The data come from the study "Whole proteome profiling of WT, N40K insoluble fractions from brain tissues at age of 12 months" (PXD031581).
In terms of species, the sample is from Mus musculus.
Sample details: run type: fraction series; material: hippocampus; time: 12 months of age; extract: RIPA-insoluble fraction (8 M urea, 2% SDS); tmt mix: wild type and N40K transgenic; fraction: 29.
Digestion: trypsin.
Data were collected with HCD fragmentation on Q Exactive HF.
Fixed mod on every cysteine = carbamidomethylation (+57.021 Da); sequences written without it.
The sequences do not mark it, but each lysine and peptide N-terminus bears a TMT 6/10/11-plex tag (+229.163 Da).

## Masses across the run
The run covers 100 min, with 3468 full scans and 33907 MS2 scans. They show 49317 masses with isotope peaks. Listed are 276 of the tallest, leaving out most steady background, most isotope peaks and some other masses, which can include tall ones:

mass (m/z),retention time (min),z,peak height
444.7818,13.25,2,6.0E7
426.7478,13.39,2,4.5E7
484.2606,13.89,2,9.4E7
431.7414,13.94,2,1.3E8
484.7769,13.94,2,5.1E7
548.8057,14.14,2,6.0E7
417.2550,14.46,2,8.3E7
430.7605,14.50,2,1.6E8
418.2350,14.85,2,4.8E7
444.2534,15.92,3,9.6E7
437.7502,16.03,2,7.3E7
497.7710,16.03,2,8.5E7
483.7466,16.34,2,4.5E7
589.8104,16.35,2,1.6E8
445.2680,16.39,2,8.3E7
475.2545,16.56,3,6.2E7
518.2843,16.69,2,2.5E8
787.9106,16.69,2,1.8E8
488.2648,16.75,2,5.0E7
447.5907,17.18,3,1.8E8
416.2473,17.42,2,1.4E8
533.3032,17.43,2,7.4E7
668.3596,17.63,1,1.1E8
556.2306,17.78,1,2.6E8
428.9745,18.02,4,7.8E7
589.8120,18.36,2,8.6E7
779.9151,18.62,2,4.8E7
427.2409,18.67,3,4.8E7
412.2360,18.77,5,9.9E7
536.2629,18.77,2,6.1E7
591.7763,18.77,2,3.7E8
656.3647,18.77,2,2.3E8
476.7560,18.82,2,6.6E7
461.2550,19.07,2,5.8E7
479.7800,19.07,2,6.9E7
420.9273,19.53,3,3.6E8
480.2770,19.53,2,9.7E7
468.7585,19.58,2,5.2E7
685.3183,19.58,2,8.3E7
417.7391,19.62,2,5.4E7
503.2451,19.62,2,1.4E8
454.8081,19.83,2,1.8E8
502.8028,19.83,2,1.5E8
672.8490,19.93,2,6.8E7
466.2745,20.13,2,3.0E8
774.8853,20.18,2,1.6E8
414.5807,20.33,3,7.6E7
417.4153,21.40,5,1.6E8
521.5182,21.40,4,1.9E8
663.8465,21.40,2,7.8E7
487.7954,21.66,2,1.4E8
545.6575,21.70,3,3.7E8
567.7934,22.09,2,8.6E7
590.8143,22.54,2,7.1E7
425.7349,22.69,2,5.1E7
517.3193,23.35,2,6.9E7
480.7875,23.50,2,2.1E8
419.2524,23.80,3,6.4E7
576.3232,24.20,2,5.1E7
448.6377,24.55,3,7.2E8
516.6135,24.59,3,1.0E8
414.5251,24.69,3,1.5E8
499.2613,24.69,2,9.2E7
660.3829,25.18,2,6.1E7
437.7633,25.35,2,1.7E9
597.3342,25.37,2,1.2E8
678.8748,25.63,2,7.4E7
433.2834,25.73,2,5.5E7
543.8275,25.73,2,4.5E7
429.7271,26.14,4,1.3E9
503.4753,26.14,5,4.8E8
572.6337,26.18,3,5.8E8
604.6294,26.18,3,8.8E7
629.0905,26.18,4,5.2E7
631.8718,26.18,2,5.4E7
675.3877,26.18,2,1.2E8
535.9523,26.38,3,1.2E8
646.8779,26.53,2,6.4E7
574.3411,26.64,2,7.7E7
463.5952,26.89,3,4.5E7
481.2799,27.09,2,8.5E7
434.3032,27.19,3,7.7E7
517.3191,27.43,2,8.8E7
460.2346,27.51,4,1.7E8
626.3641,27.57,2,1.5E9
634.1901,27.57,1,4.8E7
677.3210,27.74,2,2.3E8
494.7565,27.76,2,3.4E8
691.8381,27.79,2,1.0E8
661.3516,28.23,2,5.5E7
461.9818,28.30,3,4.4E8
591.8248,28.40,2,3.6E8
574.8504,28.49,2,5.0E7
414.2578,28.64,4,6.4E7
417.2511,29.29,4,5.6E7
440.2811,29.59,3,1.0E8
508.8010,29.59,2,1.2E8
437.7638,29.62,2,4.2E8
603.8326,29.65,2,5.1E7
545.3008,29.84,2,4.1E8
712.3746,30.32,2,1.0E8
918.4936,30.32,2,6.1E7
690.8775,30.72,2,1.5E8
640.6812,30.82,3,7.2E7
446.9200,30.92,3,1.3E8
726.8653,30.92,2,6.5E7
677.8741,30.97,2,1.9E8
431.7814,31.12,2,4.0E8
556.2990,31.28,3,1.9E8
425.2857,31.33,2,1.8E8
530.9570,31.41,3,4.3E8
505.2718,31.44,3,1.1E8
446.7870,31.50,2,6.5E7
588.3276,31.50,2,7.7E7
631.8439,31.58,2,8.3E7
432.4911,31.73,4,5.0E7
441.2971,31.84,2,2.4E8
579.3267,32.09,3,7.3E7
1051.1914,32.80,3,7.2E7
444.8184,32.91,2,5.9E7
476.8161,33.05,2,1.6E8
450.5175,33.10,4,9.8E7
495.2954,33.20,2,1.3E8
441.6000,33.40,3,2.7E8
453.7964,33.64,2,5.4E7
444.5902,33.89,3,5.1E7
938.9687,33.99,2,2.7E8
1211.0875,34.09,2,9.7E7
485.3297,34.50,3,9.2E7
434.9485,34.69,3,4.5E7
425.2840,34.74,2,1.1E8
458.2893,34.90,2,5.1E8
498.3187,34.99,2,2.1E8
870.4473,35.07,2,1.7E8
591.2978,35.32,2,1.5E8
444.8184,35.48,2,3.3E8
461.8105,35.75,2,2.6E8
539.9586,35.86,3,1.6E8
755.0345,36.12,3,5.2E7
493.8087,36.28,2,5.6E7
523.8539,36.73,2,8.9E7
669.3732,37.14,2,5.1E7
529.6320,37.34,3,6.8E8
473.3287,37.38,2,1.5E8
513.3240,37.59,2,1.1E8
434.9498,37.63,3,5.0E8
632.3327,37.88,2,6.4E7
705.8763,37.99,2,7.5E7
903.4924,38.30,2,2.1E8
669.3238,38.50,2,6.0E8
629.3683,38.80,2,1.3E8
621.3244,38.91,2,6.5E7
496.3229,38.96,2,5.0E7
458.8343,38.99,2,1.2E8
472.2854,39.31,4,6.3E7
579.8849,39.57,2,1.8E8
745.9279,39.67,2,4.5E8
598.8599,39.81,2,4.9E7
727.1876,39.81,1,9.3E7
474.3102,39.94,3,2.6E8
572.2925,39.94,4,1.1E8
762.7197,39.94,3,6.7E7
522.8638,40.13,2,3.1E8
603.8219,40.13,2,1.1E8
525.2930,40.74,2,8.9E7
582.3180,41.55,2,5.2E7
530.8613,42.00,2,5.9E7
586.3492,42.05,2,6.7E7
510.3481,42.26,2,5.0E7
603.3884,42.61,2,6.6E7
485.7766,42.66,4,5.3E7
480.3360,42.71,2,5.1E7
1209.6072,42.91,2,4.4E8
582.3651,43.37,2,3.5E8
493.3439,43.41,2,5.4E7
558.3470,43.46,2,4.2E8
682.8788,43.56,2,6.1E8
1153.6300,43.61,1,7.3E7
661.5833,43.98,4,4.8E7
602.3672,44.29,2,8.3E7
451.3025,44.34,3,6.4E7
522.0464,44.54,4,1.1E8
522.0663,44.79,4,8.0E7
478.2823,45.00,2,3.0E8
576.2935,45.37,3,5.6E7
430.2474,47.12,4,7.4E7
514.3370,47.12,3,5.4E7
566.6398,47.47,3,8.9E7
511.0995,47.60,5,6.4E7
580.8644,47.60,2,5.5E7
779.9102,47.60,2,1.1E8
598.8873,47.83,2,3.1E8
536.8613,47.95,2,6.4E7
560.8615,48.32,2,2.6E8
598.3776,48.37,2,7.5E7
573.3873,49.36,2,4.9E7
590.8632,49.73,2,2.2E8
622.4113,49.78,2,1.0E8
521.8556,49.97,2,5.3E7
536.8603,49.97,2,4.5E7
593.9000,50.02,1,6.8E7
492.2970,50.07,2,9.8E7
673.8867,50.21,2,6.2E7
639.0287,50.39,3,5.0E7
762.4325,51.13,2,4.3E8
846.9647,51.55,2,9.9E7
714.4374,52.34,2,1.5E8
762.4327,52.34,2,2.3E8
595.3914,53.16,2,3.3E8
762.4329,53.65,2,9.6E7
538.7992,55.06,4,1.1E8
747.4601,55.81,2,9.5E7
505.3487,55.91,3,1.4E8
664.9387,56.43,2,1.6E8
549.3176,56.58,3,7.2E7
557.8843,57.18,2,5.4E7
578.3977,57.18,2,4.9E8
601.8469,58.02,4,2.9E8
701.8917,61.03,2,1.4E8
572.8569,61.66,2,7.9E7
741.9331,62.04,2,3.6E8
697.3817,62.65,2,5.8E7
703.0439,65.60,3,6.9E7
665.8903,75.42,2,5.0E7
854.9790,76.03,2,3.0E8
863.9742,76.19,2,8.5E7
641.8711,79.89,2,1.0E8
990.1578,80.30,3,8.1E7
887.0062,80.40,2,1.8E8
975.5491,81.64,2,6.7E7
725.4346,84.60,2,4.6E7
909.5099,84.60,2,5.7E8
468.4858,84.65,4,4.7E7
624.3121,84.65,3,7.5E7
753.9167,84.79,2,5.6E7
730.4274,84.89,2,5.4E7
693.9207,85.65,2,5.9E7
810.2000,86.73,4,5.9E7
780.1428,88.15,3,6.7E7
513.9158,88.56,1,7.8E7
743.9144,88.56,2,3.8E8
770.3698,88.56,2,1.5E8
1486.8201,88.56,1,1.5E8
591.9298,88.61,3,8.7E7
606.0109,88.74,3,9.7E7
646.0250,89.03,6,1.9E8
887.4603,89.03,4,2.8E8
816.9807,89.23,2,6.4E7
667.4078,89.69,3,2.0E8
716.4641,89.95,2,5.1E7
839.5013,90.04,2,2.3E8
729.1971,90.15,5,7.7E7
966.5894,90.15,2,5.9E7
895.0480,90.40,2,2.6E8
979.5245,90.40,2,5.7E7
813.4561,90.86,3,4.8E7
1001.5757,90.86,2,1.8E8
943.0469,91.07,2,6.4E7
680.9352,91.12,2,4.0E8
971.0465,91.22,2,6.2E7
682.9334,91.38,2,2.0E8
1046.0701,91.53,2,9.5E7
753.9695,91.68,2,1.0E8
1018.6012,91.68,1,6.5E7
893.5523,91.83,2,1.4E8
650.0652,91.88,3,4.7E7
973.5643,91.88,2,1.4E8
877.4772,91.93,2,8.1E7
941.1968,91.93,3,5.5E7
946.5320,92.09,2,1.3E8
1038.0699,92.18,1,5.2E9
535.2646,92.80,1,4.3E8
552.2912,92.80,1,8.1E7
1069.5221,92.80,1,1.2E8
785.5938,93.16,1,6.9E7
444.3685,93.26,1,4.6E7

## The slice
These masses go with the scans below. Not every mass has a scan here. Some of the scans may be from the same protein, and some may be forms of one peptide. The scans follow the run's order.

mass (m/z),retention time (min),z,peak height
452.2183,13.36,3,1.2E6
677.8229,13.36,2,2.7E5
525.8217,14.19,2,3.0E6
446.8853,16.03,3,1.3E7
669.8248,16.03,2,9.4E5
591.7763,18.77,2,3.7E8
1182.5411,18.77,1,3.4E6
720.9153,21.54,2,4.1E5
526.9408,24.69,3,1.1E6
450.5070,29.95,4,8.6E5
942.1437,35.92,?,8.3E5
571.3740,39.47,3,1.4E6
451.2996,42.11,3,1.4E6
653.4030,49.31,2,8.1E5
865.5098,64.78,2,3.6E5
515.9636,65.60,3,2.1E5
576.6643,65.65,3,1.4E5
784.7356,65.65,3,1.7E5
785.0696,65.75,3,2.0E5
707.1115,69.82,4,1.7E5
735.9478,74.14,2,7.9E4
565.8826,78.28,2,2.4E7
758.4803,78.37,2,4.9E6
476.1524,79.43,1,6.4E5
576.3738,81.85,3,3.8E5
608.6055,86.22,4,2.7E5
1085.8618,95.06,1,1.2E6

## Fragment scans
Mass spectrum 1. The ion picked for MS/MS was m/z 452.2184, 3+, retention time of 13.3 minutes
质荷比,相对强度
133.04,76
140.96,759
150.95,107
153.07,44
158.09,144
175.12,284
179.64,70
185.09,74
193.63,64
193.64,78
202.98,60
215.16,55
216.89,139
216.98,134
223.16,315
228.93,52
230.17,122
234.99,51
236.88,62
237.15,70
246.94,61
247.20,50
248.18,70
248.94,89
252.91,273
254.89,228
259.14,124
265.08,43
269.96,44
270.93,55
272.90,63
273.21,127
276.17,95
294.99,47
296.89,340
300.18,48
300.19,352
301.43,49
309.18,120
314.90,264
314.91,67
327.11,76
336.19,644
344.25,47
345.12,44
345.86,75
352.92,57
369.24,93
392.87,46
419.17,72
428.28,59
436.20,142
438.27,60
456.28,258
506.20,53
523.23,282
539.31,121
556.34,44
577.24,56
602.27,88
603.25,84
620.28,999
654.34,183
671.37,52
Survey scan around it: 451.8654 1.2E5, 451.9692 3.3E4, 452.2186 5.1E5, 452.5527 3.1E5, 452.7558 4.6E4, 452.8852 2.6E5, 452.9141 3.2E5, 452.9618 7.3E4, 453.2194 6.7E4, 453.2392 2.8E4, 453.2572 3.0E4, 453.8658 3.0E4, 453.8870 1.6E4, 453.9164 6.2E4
What each peak is: {"175.12": "y1", "276.17": "y2", "436.20": "y3", "523.23": "y4", "620.28": "y5", "193.64": "b1^2+", "237.15": "b2^2+", "158.09": "y1-NH3", "259.14": "y2-NH3", "419.17": "y3-NH3", "506.20": "y4-NH3", "602.27": "y5-H2O", "603.25": "y5-NH3", "456.28": "b2-NH3", "556.34": "b3-CH4SO", "671.37": "b4-CH4SO", "327.11": "internal PSC-H2O", "345.12": "internal PSC", "133.04": "immonium C(cam)", "230.17": "cleaved tag"}
Peptide call: RSM(+15.99)DPSCTR (prob. 99%)
Source protein: Myeloid-associated differentiation marker (Myadm, O35682)

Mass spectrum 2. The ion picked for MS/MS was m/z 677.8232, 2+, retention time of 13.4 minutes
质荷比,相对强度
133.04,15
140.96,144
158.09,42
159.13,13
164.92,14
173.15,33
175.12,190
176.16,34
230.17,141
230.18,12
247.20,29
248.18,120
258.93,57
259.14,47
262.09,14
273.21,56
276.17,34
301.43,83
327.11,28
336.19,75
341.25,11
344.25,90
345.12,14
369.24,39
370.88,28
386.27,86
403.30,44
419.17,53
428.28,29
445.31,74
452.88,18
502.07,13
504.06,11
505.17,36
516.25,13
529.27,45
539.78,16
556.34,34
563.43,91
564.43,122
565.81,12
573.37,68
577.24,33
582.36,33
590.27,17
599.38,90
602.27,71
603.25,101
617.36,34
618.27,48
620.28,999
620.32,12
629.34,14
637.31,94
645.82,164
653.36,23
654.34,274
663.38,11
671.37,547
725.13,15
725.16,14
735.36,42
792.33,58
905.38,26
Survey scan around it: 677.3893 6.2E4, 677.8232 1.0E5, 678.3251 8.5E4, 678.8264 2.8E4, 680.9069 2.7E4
The same neutral mass as scan 1, at another charge and at about the same time. Recurring here: that scan's y1, y2 and y5.
What each peak is: {"175.12": "y1", "276.17": "y2", "620.28": "y5", "386.27": "b1", "735.36": "b4", "158.09": "y1-NH3", "259.14": "y2-NH3", "419.17": "y3-NH3", "602.27": "y5-H2O", "603.25": "y5-NH3", "905.38": "y8-CH4SO", "556.34": "b3-CH4SO", "671.37": "b4-CH4SO", "445.31": "a2", "645.82": "prec-CH4SO^2+", "327.11": "internal PSC-H2O", "345.12": "internal PSC", "133.04": "immonium C(cam)", "230.17": "cleaved tag"}
Peptide call: RSM(+15.99)DPSCTR (prob. 98%)
Source protein: Myeloid-associated differentiation marker (Myadm, O35682)

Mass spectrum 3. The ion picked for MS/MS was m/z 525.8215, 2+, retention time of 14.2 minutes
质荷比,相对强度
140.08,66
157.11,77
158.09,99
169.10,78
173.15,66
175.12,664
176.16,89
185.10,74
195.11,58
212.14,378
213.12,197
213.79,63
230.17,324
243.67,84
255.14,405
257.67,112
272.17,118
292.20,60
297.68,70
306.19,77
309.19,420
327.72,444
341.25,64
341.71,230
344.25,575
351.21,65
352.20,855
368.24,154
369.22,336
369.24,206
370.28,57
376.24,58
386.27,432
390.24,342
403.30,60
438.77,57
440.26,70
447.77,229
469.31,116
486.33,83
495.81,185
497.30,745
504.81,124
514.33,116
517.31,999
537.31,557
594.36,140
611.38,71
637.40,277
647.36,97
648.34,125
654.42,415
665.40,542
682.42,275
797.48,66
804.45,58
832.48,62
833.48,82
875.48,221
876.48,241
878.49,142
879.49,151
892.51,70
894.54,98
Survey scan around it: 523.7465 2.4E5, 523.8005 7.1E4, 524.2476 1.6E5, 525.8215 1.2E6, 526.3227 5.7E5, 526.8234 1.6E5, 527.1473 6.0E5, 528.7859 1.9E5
What each peak is: {"175.12": "y1", "272.17": "y2", "369.22": "y3", "440.26": "y4", "537.31": "y5", "386.27": "b1", "514.33": "b2", "611.38": "b3", "682.42": "b4", "341.71": "b4^2+", "390.24": "b5^2+", "438.77": "b6^2+", "157.11": "y1-H2O", "158.09": "y1-NH3", "255.14": "y2-NH3", "351.21": "y3-H2O", "352.20": "y3-NH3", "648.34": "y6-NH3", "497.30": "b2-NH3", "594.36": "b3-NH3", "665.40": "b4-NH3", "486.33": "a2", "654.42": "a4", "517.31": "prec-NH3^2+", "169.10": "internal PA", "195.11": "internal PP", "230.17": "cleaved tag"}
Peptide call: RQPAPPR (prob. 99%)
Source protein: Large ribosomal subunit protein eL21 (Rpl21, O09167)

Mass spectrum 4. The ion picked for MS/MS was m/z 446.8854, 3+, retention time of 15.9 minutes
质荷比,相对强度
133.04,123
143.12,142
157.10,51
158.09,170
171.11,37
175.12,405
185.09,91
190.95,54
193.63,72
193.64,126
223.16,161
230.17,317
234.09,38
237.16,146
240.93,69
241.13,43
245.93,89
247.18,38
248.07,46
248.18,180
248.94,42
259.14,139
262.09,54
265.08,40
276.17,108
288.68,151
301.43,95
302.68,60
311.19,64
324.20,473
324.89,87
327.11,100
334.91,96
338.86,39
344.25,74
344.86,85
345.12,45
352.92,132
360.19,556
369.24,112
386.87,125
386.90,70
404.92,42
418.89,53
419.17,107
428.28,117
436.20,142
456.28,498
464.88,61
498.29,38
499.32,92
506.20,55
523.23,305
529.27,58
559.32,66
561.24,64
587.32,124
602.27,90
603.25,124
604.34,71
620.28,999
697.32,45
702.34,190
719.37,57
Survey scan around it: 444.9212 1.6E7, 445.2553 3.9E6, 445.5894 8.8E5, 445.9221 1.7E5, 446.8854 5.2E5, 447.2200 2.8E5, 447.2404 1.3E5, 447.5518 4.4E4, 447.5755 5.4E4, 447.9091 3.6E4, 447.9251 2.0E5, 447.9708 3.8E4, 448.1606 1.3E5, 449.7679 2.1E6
Compared with scan 2, this peptide measures about 16.00 Da lighter. Recurring here: scan 2's y1, y2 and y5. Shifted by that mass: that scan's b4 to 719.37.
What each peak is: {"175.12": "y1", "276.17": "y2", "436.20": "y3", "523.23": "y4", "620.28": "y5", "193.64": "b1^2+", "237.16": "b2^2+", "604.34": "b3", "302.68": "b3^2+", "719.37": "b4", "360.19": "b4^2+", "158.09": "y1-NH3", "259.14": "y2-NH3", "419.17": "y3-NH3", "506.20": "y4-NH3", "602.27": "y5-H2O", "603.25": "y5-NH3", "456.28": "b2-NH3", "587.32": "b3-NH3", "702.34": "b4-NH3", "157.10": "internal PS-CO", "185.09": "internal PS", "234.09": "internal CT-CO", "248.07": "internal SC", "262.09": "internal CT", "327.11": "internal PSC-H2O", "345.12": "internal PSC", "133.04": "immonium C(cam)", "230.17": "cleaved tag"}
Peptide call: RSMDPSCTR (prob. 99%)
Source protein: Myeloid-associated differentiation marker (Myadm, O35682)

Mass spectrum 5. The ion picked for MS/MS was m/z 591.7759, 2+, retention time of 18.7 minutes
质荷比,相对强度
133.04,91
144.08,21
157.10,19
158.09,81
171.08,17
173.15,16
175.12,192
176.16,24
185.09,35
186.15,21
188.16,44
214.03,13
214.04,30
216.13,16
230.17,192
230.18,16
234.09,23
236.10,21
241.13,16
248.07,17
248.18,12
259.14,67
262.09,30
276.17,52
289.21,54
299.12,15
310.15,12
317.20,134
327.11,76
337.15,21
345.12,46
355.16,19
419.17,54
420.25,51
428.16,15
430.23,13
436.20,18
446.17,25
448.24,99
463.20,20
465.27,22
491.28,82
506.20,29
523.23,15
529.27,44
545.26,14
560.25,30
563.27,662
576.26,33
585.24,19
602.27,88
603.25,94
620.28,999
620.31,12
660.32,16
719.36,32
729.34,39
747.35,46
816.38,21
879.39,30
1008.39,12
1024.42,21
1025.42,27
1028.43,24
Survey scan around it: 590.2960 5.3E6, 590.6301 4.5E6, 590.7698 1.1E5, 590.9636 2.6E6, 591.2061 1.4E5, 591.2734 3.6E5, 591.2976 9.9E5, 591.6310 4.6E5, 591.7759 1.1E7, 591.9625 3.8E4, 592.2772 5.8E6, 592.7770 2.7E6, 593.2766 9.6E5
Against scan 4, the neutral mass is about 156.10 Da lighter. Shared peaks include that scan's y1, y2, y3, y4 and y5. Moved by the same mass: scan 4's b3 to 448.24 (b2 here), b4 to 563.27 (b3 here).
What each peak is: {"175.12": "y1", "276.17": "y2", "436.20": "y3", "523.23": "y4", "620.28": "y5", "317.20": "b1", "448.24": "b2", "563.27": "b3", "660.32": "b4", "747.35": "b5", "158.09": "y1-NH3", "259.14": "y2-NH3", "419.17": "y3-NH3", "506.20": "y4-NH3", "602.27": "y5-H2O", "603.25": "y5-NH3", "430.23": "b2-H2O", "545.26": "b3-H2O", "729.34": "b5-H2O", "289.21": "a1", "420.25": "a2", "719.36": "a5", "157.10": "internal PS-CO", "185.09": "internal PS", "234.09": "internal CT-CO", "248.07": "internal SC", "262.09": "internal CT", "327.11": "internal PSC-H2O", "345.12": "internal PSC", "446.17": "internal PSCT", "133.04": "immonium C(cam)", "230.17": "cleaved tag"}
Peptide call: SMDPSCTR (prob. 99%)
Source protein: Myeloid-associated differentiation marker (Myadm, O35682)

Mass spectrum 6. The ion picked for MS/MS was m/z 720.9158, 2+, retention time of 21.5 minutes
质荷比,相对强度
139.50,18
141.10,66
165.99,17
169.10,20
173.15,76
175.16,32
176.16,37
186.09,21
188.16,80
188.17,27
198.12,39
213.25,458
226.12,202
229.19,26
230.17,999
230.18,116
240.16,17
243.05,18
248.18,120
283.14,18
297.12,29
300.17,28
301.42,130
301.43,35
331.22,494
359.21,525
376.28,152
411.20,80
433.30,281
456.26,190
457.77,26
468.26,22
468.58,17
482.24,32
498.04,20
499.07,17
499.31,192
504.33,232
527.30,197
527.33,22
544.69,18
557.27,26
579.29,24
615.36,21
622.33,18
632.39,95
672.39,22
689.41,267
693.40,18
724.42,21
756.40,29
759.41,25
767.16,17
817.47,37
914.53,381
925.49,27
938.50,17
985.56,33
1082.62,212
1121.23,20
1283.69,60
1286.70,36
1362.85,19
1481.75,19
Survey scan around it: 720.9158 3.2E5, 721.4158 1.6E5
What each peak is: {"376.28": "y1", "433.30": "y2", "504.33": "y3", "632.39": "y4", "689.41": "y5", "817.47": "y6", "914.53": "y7", "457.77": "y7^2+", "985.56": "y8", "1082.62": "y9", "359.21": "b1", "456.26": "b2", "527.30": "b3", "615.36": "y4-NH3", "672.39": "y5-NH3", "331.22": "a1", "499.31": "a3", "141.10": "internal PA-CO", "169.10": "internal PA", "186.09": "internal QG", "198.12": "internal PQ-CO", "226.12": "internal PQ", "283.14": "internal PQG", "411.20": "internal PQGQ", "482.24": "internal PQGQA", "579.29": "internal PAPQGQ", "230.17": "cleaved tag"}
Peptide call: EPAPQGQAGK (prob. 99%)
Source protein: ATP-binding cassette sub-family C member 8 (Abcc8, B2RUS7)

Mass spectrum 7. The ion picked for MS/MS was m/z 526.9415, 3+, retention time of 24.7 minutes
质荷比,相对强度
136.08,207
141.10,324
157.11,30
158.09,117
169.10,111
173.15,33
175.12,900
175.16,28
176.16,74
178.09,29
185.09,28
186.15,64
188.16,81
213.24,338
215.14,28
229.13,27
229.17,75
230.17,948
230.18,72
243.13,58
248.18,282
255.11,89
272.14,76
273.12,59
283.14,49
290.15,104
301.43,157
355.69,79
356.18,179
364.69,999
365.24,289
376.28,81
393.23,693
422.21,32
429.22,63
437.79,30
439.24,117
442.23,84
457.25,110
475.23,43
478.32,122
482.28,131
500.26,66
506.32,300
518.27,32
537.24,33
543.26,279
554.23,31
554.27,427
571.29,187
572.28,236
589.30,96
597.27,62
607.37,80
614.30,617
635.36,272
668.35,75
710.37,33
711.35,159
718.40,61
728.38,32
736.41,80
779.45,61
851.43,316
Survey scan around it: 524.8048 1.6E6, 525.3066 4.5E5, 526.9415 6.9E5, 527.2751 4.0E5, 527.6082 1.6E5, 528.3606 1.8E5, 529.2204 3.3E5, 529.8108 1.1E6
What each peak is: {"175.12": "y1", "290.15": "y2", "728.38": "y6", "364.69": "y6^2+", "393.23": "b1", "506.32": "b2", "635.36": "b3", "736.41": "b4", "851.43": "b5", "157.11": "y1-H2O", "158.09": "y1-NH3", "272.14": "y2-H2O", "273.12": "y2-NH3", "429.22": "y3-NH3", "543.26": "y4-NH3", "614.30": "y5-NH3", "710.37": "y6-H2O", "711.35": "y6-NH3", "355.69": "y6-H2O^2+", "356.18": "y6-NH3^2+", "718.40": "b4-H2O", "365.24": "a1", "478.32": "a2", "607.37": "a3", "141.10": "internal PA-CO", "169.10": "internal PA", "215.14": "internal IE-CO", "243.13": "internal IE", "283.14": "internal PAN", "439.24": "internal PANR", "554.27": "internal PANRD", "136.08": "immonium Y", "230.17": "cleaved tag"}
Peptide call: YIETDPANRDR (prob. 99%)
Source protein: Gelsolin (Gsn, P13020)

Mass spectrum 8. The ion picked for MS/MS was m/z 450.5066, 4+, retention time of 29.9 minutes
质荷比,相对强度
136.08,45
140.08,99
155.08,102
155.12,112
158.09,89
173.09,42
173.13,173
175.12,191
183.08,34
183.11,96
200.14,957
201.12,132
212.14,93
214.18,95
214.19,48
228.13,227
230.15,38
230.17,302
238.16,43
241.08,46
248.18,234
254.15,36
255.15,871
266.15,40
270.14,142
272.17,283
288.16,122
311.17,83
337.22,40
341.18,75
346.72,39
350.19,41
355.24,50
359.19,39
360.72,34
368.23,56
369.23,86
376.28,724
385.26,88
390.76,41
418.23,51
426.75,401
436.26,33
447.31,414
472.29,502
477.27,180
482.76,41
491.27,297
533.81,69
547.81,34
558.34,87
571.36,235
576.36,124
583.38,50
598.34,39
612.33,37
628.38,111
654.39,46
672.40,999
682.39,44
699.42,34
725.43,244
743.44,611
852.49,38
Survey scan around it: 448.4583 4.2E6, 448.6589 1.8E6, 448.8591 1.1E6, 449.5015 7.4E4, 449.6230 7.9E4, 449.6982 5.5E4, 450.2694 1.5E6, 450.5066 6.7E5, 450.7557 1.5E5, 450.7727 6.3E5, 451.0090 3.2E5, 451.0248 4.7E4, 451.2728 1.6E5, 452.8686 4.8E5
What each peak is: {"376.28": "y1", "447.31": "y2", "576.36": "y3", "369.23": "b4^2+", "852.49": "b5", "426.75": "b5^2+", "491.27": "b6^2+", "547.81": "b7^2+", "612.33": "b8^2+", "558.34": "y3-H2O", "583.38": "b3-NH3", "360.72": "b4-NH3^2+", "418.23": "b5-NH3^2+", "482.76": "b6-NH3^2+", "230.17": "cleaved tag"}
Peptide call: TRLHDELEEAK (prob. 99%)
Source protein: Eukaryotic translation initiation factor 4 gamma 3 (Eif4g3, Q80XI3)

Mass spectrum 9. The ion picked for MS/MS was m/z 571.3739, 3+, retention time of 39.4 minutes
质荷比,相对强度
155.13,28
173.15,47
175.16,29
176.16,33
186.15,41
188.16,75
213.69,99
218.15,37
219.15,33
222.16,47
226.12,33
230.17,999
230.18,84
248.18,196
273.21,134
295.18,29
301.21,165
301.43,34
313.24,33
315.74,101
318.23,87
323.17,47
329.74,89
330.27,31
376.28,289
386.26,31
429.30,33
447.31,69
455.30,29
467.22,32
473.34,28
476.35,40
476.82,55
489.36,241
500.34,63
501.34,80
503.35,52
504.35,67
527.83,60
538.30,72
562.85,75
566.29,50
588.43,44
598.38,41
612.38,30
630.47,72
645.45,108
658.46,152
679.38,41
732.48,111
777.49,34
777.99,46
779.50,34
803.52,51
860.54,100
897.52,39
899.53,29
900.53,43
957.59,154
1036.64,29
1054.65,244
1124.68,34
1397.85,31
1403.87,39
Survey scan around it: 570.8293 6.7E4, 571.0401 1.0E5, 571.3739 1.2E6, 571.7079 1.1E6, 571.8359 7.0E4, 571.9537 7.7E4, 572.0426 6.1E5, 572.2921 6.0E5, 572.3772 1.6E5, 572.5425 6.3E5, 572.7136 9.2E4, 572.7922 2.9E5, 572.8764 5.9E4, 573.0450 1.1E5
What each peak is: {"376.28": "y1", "489.36": "y2", "588.43": "y3", "645.45": "y4", "732.48": "y5", "803.52": "y6", "860.54": "y7", "957.59": "y8", "1054.65": "y9", "527.83": "y9^2+", "301.21": "b1", "658.46": "b2", "329.74": "b2^2+", "455.30": "b5^2+", "1124.68": "b8", "562.85": "b8^2+", "612.38": "b9^2+", "1036.64": "y9-H2O", "273.21": "a1", "630.47": "a2", "226.12": "internal PGA", "323.17": "internal PPGA", "467.22": "internal PPGASG", "230.17": "cleaved tag"}
Peptide call: AKPPGASGVLK (prob. 99%)
Source protein: Family with sequence similarity 217, member B (Fam217b, A2AJW5)

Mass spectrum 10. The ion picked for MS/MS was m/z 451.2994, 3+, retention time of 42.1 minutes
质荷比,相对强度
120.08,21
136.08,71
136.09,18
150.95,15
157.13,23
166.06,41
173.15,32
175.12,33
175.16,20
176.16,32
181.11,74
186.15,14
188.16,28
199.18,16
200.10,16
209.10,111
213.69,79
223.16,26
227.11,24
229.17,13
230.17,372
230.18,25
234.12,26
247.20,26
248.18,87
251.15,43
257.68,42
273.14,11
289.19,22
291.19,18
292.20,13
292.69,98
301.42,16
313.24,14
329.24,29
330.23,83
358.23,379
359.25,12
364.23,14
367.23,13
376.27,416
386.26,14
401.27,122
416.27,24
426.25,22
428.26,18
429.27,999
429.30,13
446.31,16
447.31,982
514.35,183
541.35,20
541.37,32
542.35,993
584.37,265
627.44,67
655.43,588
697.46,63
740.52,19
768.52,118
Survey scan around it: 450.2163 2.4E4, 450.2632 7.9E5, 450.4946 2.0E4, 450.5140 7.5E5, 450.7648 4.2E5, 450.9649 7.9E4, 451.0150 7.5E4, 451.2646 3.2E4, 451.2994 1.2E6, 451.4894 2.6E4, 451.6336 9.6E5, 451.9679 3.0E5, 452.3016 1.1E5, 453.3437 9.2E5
What each peak is: {"376.27": "y1", "447.31": "y2", "584.37": "y3", "292.69": "y3^2+", "697.46": "y4", "358.23": "b1", "429.27": "b2", "542.35": "b3", "655.43": "b4", "768.52": "b5", "359.25": "y1-NH3", "429.30": "y2-H2O", "330.23": "a1", "401.27": "a2", "514.35": "a3", "627.44": "a4", "740.52": "a5", "181.11": "internal HA-CO", "209.10": "internal HA", "223.16": "internal LH-CO", "251.15": "internal LH", "364.23": "internal LLH", "230.17": "cleaved tag"}
Peptide call: QAILLHAK (prob. 99%)
Source protein: Dephospho-CoA kinase domain-containing protein (Dcakd, Q8BHC4)

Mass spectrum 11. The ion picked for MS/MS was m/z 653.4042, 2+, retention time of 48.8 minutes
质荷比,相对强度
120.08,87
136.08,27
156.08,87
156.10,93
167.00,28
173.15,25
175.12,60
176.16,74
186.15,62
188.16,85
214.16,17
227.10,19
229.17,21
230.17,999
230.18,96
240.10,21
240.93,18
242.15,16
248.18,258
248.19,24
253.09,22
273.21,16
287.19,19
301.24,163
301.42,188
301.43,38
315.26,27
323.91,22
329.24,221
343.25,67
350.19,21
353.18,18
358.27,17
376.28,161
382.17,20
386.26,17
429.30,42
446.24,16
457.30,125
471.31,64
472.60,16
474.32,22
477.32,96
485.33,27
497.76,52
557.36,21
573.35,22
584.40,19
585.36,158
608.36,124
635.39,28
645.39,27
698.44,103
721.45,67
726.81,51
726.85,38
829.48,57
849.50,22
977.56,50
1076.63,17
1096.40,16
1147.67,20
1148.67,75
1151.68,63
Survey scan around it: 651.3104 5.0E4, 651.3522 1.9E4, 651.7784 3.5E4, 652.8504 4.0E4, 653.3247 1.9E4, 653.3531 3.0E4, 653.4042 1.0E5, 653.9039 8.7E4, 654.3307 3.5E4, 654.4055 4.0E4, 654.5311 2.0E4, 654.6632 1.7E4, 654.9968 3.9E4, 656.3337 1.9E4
What each peak is: {"376.28": "y1", "477.32": "y2", "608.36": "y3", "721.45": "y4", "849.50": "y5", "977.56": "y6", "329.24": "b1", "457.30": "b2", "585.36": "b3", "698.44": "b4", "829.48": "b5", "358.27": "y1-H2O", "301.24": "a1", "429.30": "a2", "557.36": "a3", "230.17": "cleaved tag"}
Peptide call: VQQLMTK (prob. 99%)
Source protein: Eukaryotic translation initiation factor 4 gamma 3 (Eif4g3, Q80XI3)

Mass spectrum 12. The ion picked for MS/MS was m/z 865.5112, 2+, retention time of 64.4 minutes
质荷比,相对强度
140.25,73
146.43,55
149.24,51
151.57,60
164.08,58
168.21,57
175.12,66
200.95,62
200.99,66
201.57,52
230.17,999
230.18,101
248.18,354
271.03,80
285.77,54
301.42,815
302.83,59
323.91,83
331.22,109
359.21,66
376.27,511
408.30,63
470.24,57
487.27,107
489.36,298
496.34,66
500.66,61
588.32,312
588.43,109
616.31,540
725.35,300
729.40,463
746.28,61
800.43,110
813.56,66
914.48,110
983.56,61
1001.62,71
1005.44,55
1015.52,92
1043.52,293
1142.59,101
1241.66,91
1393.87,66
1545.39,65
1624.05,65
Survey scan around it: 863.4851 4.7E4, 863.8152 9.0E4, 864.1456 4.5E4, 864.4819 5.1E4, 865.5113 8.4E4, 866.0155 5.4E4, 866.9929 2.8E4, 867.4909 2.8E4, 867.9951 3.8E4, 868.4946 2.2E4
What each peak is: {"376.27": "y1", "489.36": "y2", "588.43": "y3", "1001.62": "y7", "359.21": "b1", "487.27": "b2", "616.31": "b3", "729.40": "b4", "800.43": "b5", "914.48": "b6", "1043.52": "b7", "1142.59": "b8", "1241.66": "b9", "331.22": "a1", "588.32": "a3", "1015.52": "a7", "230.17": "cleaved tag"}
Peptide call: EQELANEVVIK (prob. 99%)
Source protein: Dynein regulatory complex subunit 4 (Gas8, Q60779)

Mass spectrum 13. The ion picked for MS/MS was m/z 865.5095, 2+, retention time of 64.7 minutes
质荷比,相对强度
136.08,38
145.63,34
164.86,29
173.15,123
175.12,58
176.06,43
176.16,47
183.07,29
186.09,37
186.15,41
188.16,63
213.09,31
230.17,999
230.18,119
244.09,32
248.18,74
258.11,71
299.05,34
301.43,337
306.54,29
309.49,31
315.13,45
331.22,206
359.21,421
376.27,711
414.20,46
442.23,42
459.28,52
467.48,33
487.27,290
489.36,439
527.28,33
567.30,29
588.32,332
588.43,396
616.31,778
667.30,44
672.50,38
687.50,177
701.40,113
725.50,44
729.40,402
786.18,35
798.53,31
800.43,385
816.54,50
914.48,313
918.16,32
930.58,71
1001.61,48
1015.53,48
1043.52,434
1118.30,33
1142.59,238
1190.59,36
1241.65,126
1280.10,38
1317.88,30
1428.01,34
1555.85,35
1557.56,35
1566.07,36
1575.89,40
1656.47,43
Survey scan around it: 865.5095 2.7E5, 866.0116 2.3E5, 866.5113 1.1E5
The same precursor as scan 12 and at about the same time. Recurring here: that scan's b6, b7, b8, b9, y1, y2, y3 and y7.
What each peak is: {"376.27": "y1", "489.36": "y2", "588.43": "y3", "687.50": "y4", "816.54": "y5", "930.58": "y6", "1001.61": "y7", "359.21": "b1", "487.27": "b2", "616.31": "b3", "729.40": "b4", "800.43": "b5", "914.48": "b6", "1043.52": "b7", "1142.59": "b8", "1241.65": "b9", "798.53": "y5-H2O", "331.22": "a1", "459.28": "a2", "588.32": "a3", "701.40": "a4", "1015.53": "a7", "186.09": "internal AN", "244.09": "internal NE", "258.11": "internal QE", "315.13": "internal ANE", "414.20": "internal ANEV", "442.23": "internal QELA", "230.17": "cleaved tag"}
Peptide call: EQELANEVVIK (prob. 99%)
Source protein: Dynein regulatory complex subunit 4 (Gas8, Q60779)

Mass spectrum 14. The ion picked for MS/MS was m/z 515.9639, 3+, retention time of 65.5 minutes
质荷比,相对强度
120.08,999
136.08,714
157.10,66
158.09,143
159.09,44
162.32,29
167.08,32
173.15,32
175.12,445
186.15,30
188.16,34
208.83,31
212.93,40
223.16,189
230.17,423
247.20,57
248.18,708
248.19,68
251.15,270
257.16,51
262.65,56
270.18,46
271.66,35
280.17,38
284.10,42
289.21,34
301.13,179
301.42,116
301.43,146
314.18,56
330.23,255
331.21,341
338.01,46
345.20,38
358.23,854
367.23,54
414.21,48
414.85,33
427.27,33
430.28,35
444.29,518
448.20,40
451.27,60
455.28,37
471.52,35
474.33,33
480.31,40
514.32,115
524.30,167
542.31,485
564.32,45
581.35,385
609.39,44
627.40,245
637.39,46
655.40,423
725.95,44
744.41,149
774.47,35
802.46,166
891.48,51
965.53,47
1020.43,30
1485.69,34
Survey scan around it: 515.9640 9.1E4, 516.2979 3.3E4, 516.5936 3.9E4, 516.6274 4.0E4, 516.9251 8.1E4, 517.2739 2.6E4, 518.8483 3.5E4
What each peak is: {"175.12": "y1", "331.21": "y3", "444.29": "y4", "581.35": "y5", "744.41": "y6", "891.48": "y7", "358.23": "b1", "455.28": "b2", "542.31": "b3", "655.40": "b4", "802.46": "b5", "965.53": "b6", "158.09": "y1-NH3", "257.16": "y2-NH3", "314.18": "y3-NH3", "427.27": "y4-NH3", "564.32": "y5-NH3", "524.30": "b3-H2O", "637.39": "b4-H2O", "330.23": "a1", "514.32": "a3", "627.40": "a4", "774.47": "a5", "157.10": "internal GV", "223.16": "internal HL-CO", "251.15": "internal HL", "270.18": "internal LGV", "301.13": "internal YH", "414.21": "internal YHL", "448.20": "internal FYH", "120.08": "immonium F", "136.08": "immonium Y", "230.17": "cleaved tag"}
Peptide call: QPSLFYHLGVR (prob. 99%)
Source protein: Mitogen-activated protein kinase kinase kinase 5 (Map3k5, O35099) (or a close relative)

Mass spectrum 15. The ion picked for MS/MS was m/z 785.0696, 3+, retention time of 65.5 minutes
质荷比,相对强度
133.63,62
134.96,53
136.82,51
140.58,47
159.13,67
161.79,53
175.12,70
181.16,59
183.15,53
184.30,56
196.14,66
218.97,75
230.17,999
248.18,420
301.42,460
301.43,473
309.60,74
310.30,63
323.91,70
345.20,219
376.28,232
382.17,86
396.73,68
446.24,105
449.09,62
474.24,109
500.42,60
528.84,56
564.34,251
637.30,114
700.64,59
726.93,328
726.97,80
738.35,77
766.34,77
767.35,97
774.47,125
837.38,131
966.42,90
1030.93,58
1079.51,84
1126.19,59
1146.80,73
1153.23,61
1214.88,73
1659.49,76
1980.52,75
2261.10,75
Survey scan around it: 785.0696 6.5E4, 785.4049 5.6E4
What each peak is: {"376.28": "y1", "564.34": "y3", "774.47": "y5", "345.20": "b1", "474.24": "b2", "637.30": "b3", "766.34": "b4", "837.38": "b5", "966.42": "b6", "1079.51": "b7", "446.24": "a2", "738.35": "a4", "230.17": "cleaved tag", "767.35": "b4 isotope"}
Peptide call: DEYEAEINRDNPLGMK picked at isotope +1 (prob. 95%)
Source protein: Ubiquitin carboxyl-terminal hydrolase 4 (Usp4, P35123)

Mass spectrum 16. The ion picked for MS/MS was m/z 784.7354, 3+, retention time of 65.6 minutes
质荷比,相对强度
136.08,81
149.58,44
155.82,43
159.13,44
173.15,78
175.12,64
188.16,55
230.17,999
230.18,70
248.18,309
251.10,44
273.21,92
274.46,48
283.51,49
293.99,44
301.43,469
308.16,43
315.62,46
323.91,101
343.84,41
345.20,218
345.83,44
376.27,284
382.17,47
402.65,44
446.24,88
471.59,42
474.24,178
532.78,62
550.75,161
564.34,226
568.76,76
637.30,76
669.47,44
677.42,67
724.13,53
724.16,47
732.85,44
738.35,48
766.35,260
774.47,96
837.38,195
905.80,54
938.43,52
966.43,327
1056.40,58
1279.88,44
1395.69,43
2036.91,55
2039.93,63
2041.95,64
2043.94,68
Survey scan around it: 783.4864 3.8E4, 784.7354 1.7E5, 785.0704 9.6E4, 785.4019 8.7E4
What each peak is: {"376.27": "y1", "564.34": "y3", "677.42": "y4", "774.47": "y5", "345.20": "b1", "474.24": "b2", "637.30": "b3", "766.35": "b4", "837.38": "b5", "966.43": "b6", "732.85": "b10^2+", "446.24": "a2", "738.35": "a4", "938.43": "a6", "136.08": "immonium Y", "230.17": "cleaved tag"}
Peptide call: DEYEAEINRDNPLGMK (prob. 99%)
Source protein: Ubiquitin carboxyl-terminal hydrolase 4 (Usp4, P35123)

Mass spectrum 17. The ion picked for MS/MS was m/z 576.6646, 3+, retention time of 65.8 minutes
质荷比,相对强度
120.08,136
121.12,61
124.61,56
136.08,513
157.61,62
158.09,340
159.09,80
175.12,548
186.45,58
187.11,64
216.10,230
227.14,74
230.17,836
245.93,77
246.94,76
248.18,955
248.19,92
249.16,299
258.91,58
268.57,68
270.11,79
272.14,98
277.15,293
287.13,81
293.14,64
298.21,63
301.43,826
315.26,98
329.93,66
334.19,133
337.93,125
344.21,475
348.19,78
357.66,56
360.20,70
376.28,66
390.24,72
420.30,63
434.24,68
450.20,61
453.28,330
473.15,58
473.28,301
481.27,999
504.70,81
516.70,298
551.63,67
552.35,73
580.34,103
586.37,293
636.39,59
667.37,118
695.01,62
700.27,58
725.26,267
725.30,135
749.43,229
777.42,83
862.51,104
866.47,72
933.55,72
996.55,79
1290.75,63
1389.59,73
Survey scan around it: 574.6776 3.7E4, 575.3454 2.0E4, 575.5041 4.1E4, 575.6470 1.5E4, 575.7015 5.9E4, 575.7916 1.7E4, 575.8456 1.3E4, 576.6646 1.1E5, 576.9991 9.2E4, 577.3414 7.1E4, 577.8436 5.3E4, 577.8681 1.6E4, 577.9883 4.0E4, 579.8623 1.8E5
What each peak is: {"175.12": "y1", "360.20": "y3", "473.28": "y4", "586.37": "y5", "749.43": "y6", "862.51": "y7", "933.55": "y8", "344.21": "b1", "481.27": "b2", "580.34": "b3", "667.37": "b4", "334.19": "b4^2+", "866.47": "b6", "158.09": "y1-NH3", "272.14": "y2-NH3", "777.42": "b5-H2O", "453.28": "a2", "552.35": "a3", "187.11": "internal VS", "216.10": "internal SQ", "249.16": "internal IY-CO", "277.15": "internal IY", "287.13": "internal SQA", "298.21": "internal LLA", "348.19": "internal AIY", "390.24": "internal IYL", "136.08": "immonium Y", "230.17": "cleaved tag"}
Peptide call: NHVSQAIYLLANR (prob. 99%)
Source protein: Protein rogdi homolog (Rogdi, Q3TDK6)

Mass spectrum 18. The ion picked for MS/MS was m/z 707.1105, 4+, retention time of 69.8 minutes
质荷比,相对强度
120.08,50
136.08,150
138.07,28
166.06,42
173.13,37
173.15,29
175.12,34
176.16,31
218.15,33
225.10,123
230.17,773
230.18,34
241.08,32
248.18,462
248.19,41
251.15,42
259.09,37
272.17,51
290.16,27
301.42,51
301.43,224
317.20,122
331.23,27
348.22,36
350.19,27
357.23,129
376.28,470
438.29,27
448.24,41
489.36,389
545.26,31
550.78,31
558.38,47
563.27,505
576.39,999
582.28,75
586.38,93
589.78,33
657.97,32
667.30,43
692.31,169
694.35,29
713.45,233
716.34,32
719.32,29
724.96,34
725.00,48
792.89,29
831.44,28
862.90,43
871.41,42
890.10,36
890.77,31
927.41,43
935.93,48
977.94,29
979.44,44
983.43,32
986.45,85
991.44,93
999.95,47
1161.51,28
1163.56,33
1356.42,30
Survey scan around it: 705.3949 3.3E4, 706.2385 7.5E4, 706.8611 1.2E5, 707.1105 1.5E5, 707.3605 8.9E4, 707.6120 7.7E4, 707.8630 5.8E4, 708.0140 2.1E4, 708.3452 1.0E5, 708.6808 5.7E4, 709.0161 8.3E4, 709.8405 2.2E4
What each peak is: {"376.28": "y1", "489.36": "y2", "576.39": "y3", "713.45": "y4", "357.23": "y4^2+", "831.44": "y11^2+", "317.20": "b1", "448.24": "b2", "563.27": "b3", "692.31": "b4", "1163.56": "b8", "582.28": "b8^2+", "999.95": "b14^2+", "558.38": "y3-H2O", "348.22": "y4-H2O^2+", "545.26": "b3-H2O", "716.34": "b10-NH3^2+", "991.44": "b14-NH3^2+", "225.10": "internal HS", "241.08": "internal EE-H2O", "251.15": "internal IH", "259.09": "internal EE", "136.08": "immonium Y", "230.17": "cleaved tag"}
Peptide call: SMDESRLDREYEEEIHSLK picked at isotope +1 (prob. 99%)
Source protein: Synaptic Ras GTPase activating protein 1 homolog (rat) (Syngap1, A0A0J9YUM2)

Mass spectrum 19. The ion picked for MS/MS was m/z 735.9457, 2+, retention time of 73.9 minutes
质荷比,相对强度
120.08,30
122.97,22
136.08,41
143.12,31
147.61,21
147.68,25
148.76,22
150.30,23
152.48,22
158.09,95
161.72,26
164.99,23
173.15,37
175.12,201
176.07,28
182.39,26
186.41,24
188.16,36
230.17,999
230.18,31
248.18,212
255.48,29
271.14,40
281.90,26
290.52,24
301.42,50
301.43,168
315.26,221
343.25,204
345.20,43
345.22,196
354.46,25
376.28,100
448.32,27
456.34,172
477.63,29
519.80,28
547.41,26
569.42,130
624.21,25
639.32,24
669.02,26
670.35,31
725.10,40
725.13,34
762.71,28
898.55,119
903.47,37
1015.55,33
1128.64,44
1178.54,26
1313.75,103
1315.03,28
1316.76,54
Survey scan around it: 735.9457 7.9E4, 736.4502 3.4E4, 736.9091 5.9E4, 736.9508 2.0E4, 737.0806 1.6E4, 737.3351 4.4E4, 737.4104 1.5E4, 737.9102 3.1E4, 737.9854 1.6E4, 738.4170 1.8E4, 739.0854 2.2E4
What each peak is: {"175.12": "y1", "345.22": "y3", "1015.55": "y9", "1128.64": "y10", "343.25": "b1", "456.34": "b2", "569.42": "b3", "898.55": "b6", "158.09": "y1-NH3", "670.35": "y6-NH3", "315.26": "a1", "230.17": "cleaved tag"}
Peptide call: LLLSQNVEGIR (prob. 80%); other (prob. 20%)
Source protein: Protein NDNF (Ndnf, Q8C119), if the peptide is right

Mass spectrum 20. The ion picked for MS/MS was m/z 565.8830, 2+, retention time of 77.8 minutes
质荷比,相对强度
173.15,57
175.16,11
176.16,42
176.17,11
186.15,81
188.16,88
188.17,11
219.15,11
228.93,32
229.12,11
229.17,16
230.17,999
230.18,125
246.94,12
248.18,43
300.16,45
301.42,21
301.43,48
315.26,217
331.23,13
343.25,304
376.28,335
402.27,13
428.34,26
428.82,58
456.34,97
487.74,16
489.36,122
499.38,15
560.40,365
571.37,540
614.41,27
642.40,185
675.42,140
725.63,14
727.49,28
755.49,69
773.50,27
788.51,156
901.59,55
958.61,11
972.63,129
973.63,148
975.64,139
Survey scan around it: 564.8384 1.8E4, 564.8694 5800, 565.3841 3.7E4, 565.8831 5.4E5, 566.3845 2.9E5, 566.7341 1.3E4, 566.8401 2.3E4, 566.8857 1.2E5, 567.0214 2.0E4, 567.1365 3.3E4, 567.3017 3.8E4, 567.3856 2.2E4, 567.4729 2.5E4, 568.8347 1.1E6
What each peak is: no assignments
Peptide call: no confident match

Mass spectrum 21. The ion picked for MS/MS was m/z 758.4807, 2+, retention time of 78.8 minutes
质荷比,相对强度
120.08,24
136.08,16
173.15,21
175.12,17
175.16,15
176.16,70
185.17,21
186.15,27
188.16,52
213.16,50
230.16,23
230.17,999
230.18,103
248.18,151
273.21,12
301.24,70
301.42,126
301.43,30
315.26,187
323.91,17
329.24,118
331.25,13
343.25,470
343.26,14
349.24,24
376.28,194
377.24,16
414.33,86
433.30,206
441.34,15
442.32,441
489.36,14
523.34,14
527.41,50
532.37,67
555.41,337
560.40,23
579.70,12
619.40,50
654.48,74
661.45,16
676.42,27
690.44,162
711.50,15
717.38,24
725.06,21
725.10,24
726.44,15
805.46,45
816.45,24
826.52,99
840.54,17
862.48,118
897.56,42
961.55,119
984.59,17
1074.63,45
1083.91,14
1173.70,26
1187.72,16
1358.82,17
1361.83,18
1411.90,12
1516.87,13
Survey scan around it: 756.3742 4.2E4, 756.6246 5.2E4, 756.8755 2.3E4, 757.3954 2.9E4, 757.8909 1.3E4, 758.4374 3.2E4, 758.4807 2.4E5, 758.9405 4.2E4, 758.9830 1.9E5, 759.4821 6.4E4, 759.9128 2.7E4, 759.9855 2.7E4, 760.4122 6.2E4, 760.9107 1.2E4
What each peak is: {"376.28": "y1", "433.30": "y2", "532.37": "y3", "619.40": "y4", "690.44": "y5", "805.46": "y6", "862.48": "y7", "961.55": "y8", "1074.63": "y9", "1173.70": "y10", "343.25": "b1", "442.32": "b2", "555.41": "b3", "654.48": "b4", "711.50": "b5", "826.52": "b6", "897.56": "b7", "984.59": "b8", "315.26": "a1", "414.33": "a2", "527.41": "a3", "185.17": "internal VL-CO", "213.16": "internal VL", "230.17": "cleaved tag"}
Peptide call: LVLVGDASVGK (prob. 99%)
Source protein: Ras-related protein Rab-43 (Rab43, Q8CG50)

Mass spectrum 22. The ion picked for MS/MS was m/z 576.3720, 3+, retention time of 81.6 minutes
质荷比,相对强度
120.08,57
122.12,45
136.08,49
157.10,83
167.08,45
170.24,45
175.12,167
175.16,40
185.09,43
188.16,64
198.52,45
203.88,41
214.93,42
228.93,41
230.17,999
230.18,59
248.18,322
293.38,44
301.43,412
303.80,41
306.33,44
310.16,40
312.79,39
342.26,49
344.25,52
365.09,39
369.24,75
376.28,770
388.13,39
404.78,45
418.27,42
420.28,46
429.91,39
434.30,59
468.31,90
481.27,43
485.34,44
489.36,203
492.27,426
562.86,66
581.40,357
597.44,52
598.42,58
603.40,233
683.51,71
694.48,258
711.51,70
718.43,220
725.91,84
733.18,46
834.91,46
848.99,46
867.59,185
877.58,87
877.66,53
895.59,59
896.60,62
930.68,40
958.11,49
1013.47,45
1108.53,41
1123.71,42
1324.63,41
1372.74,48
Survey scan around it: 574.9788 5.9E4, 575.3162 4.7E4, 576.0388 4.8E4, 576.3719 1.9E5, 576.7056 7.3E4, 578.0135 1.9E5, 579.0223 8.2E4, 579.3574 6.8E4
What each peak is: {"376.28": "y1", "489.36": "y2", "603.40": "y3", "718.43": "y4", "485.34": "b2", "598.42": "b3", "711.51": "b4", "404.78": "b5^2+", "895.59": "b6", "1123.71": "b8", "468.31": "b2-NH3", "581.40": "b3-NH3", "694.48": "b4-NH3", "877.58": "b6-H2O", "683.51": "a4", "867.59": "a6", "230.17": "cleaved tag", "896.60": "b6 isotope"}
Peptide call: RVILPSIDNIK picked at isotope +1 (prob. 99%)
Source protein: Polypeptide N-acetylgalactosaminyltransferase 17 (Galnt17, Q7TT15)

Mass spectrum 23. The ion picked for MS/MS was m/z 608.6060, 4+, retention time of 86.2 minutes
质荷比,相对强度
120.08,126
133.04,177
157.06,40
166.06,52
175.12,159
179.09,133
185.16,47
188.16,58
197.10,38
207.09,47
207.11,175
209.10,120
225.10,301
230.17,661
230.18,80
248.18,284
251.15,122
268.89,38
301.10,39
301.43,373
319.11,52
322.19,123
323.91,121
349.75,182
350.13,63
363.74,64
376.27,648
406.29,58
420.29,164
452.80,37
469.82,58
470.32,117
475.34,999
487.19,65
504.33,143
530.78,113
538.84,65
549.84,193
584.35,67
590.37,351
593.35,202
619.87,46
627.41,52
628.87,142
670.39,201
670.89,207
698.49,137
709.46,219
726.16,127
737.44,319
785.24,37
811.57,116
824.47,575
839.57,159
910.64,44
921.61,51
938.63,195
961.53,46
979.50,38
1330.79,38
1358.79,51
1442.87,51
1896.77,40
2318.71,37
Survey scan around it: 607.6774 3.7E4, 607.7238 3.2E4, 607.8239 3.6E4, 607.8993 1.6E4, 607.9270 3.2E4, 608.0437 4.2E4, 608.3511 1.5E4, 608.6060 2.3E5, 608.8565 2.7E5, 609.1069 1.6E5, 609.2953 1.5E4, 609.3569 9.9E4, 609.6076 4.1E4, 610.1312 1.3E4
What each peak is: {"376.27": "y1", "475.34": "y2", "590.37": "y3", "737.44": "y4", "824.47": "y5", "961.53": "y6", "627.41": "b3", "363.74": "b4^2+", "839.57": "b5", "420.29": "b5^2+", "938.63": "b6", "469.82": "b6^2+", "549.84": "b7^2+", "593.35": "b8^2+", "628.87": "b9^2+", "709.46": "b4-NH3", "921.61": "b6-NH3", "584.35": "b8-H2O^2+", "619.87": "b9-H2O^2+", "670.39": "b10-H2O^2+", "811.57": "a5", "910.64": "a6", "197.10": "internal HS-CO", "207.09": "internal HS-H2O", "225.10": "internal HS", "251.15": "internal LH", "301.10": "internal CSA-H2O", "319.11": "internal CSA", "350.13": "internal SFD", "487.19": "internal HSFD", "120.08": "immonium F", "133.04": "immonium C(cam)", "230.17": "cleaved tag", "670.89": "b10-H2O^2+ isotope"}
Peptide call: RLQVIVCSATLHSFDVK (prob. 99%)
Source protein: ATP-dependent RNA helicase DDX1 (Ddx1, Q91VR5)

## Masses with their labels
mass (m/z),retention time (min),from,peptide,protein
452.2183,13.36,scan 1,RSM(+15.99)DPSCTR,Myadm
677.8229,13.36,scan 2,RSM(+15.99)DPSCTR,Myadm
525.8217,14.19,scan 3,RQPAPPR,Rpl21
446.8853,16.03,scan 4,RSMDPSCTR,Myadm
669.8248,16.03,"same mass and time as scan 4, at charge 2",RSMDPSCTR,Myadm
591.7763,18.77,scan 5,SMDPSCTR,Myadm
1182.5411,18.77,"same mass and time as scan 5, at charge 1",SMDPSCTR,Myadm
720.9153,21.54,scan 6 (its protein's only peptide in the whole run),EPAPQGQAGK,Abcc8 (rests on one peptide)
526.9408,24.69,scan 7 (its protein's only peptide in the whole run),YIETDPANRDR,Gsn (rests on one peptide)
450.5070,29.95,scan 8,TRLHDELEEAK,Eif4g3
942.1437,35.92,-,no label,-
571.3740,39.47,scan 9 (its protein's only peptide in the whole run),AKPPGASGVLK,Fam217b (rests on one peptide)
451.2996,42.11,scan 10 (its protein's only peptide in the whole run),QAILLHAK,Dcakd (rests on one peptide)
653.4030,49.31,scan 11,VQQLMTK,Eif4g3
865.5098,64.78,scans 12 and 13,EQELANEVVIK,Gas8
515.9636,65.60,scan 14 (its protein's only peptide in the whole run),QPSLFYHLGVR,Map3k5 (or a close relative) (rests on one peptide)
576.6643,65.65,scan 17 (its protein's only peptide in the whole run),NHVSQAIYLLANR,Rogdi (rests on one peptide)
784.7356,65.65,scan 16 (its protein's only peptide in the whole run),DEYEAEINRDNPLGMK,Usp4 (rests on one peptide)
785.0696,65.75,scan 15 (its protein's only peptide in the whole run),DEYEAEINRDNPLGMK picked at isotope +1,Usp4 (rests on one peptide)
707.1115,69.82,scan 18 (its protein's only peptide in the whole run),SMDESRLDREYEEEIHSLK picked at isotope +1,Syngap1 (rests on one peptide)
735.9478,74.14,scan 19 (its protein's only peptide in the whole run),LLLSQNVEGIR (uncertain),"Ndnf, if the peptide is right (rests on one peptide)"
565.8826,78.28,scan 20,no label,-
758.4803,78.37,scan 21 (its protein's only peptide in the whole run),LVLVGDASVGK,Rab43 (rests on one peptide)
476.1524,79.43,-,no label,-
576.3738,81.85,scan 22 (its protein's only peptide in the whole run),RVILPSIDNIK picked at isotope +1,Galnt17 (rests on one peptide)
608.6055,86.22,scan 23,RLQVIVCSATLHSFDVK,Ddx1
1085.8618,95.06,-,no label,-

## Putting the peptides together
- Scans 1, 2, 4 and 5: 2 peptides of Myeloid-associated differentiation marker (Myadm, O35682). These scans cover residues 267-275 of its 320 residues.
- Scans 8 and 11: 2 peptides of Eukaryotic translation initiation factor 4 gamma 3 (Eif4g3, Q80XI3). These scans cover residues 867-877 and 1009-1015 of its 1579 residues.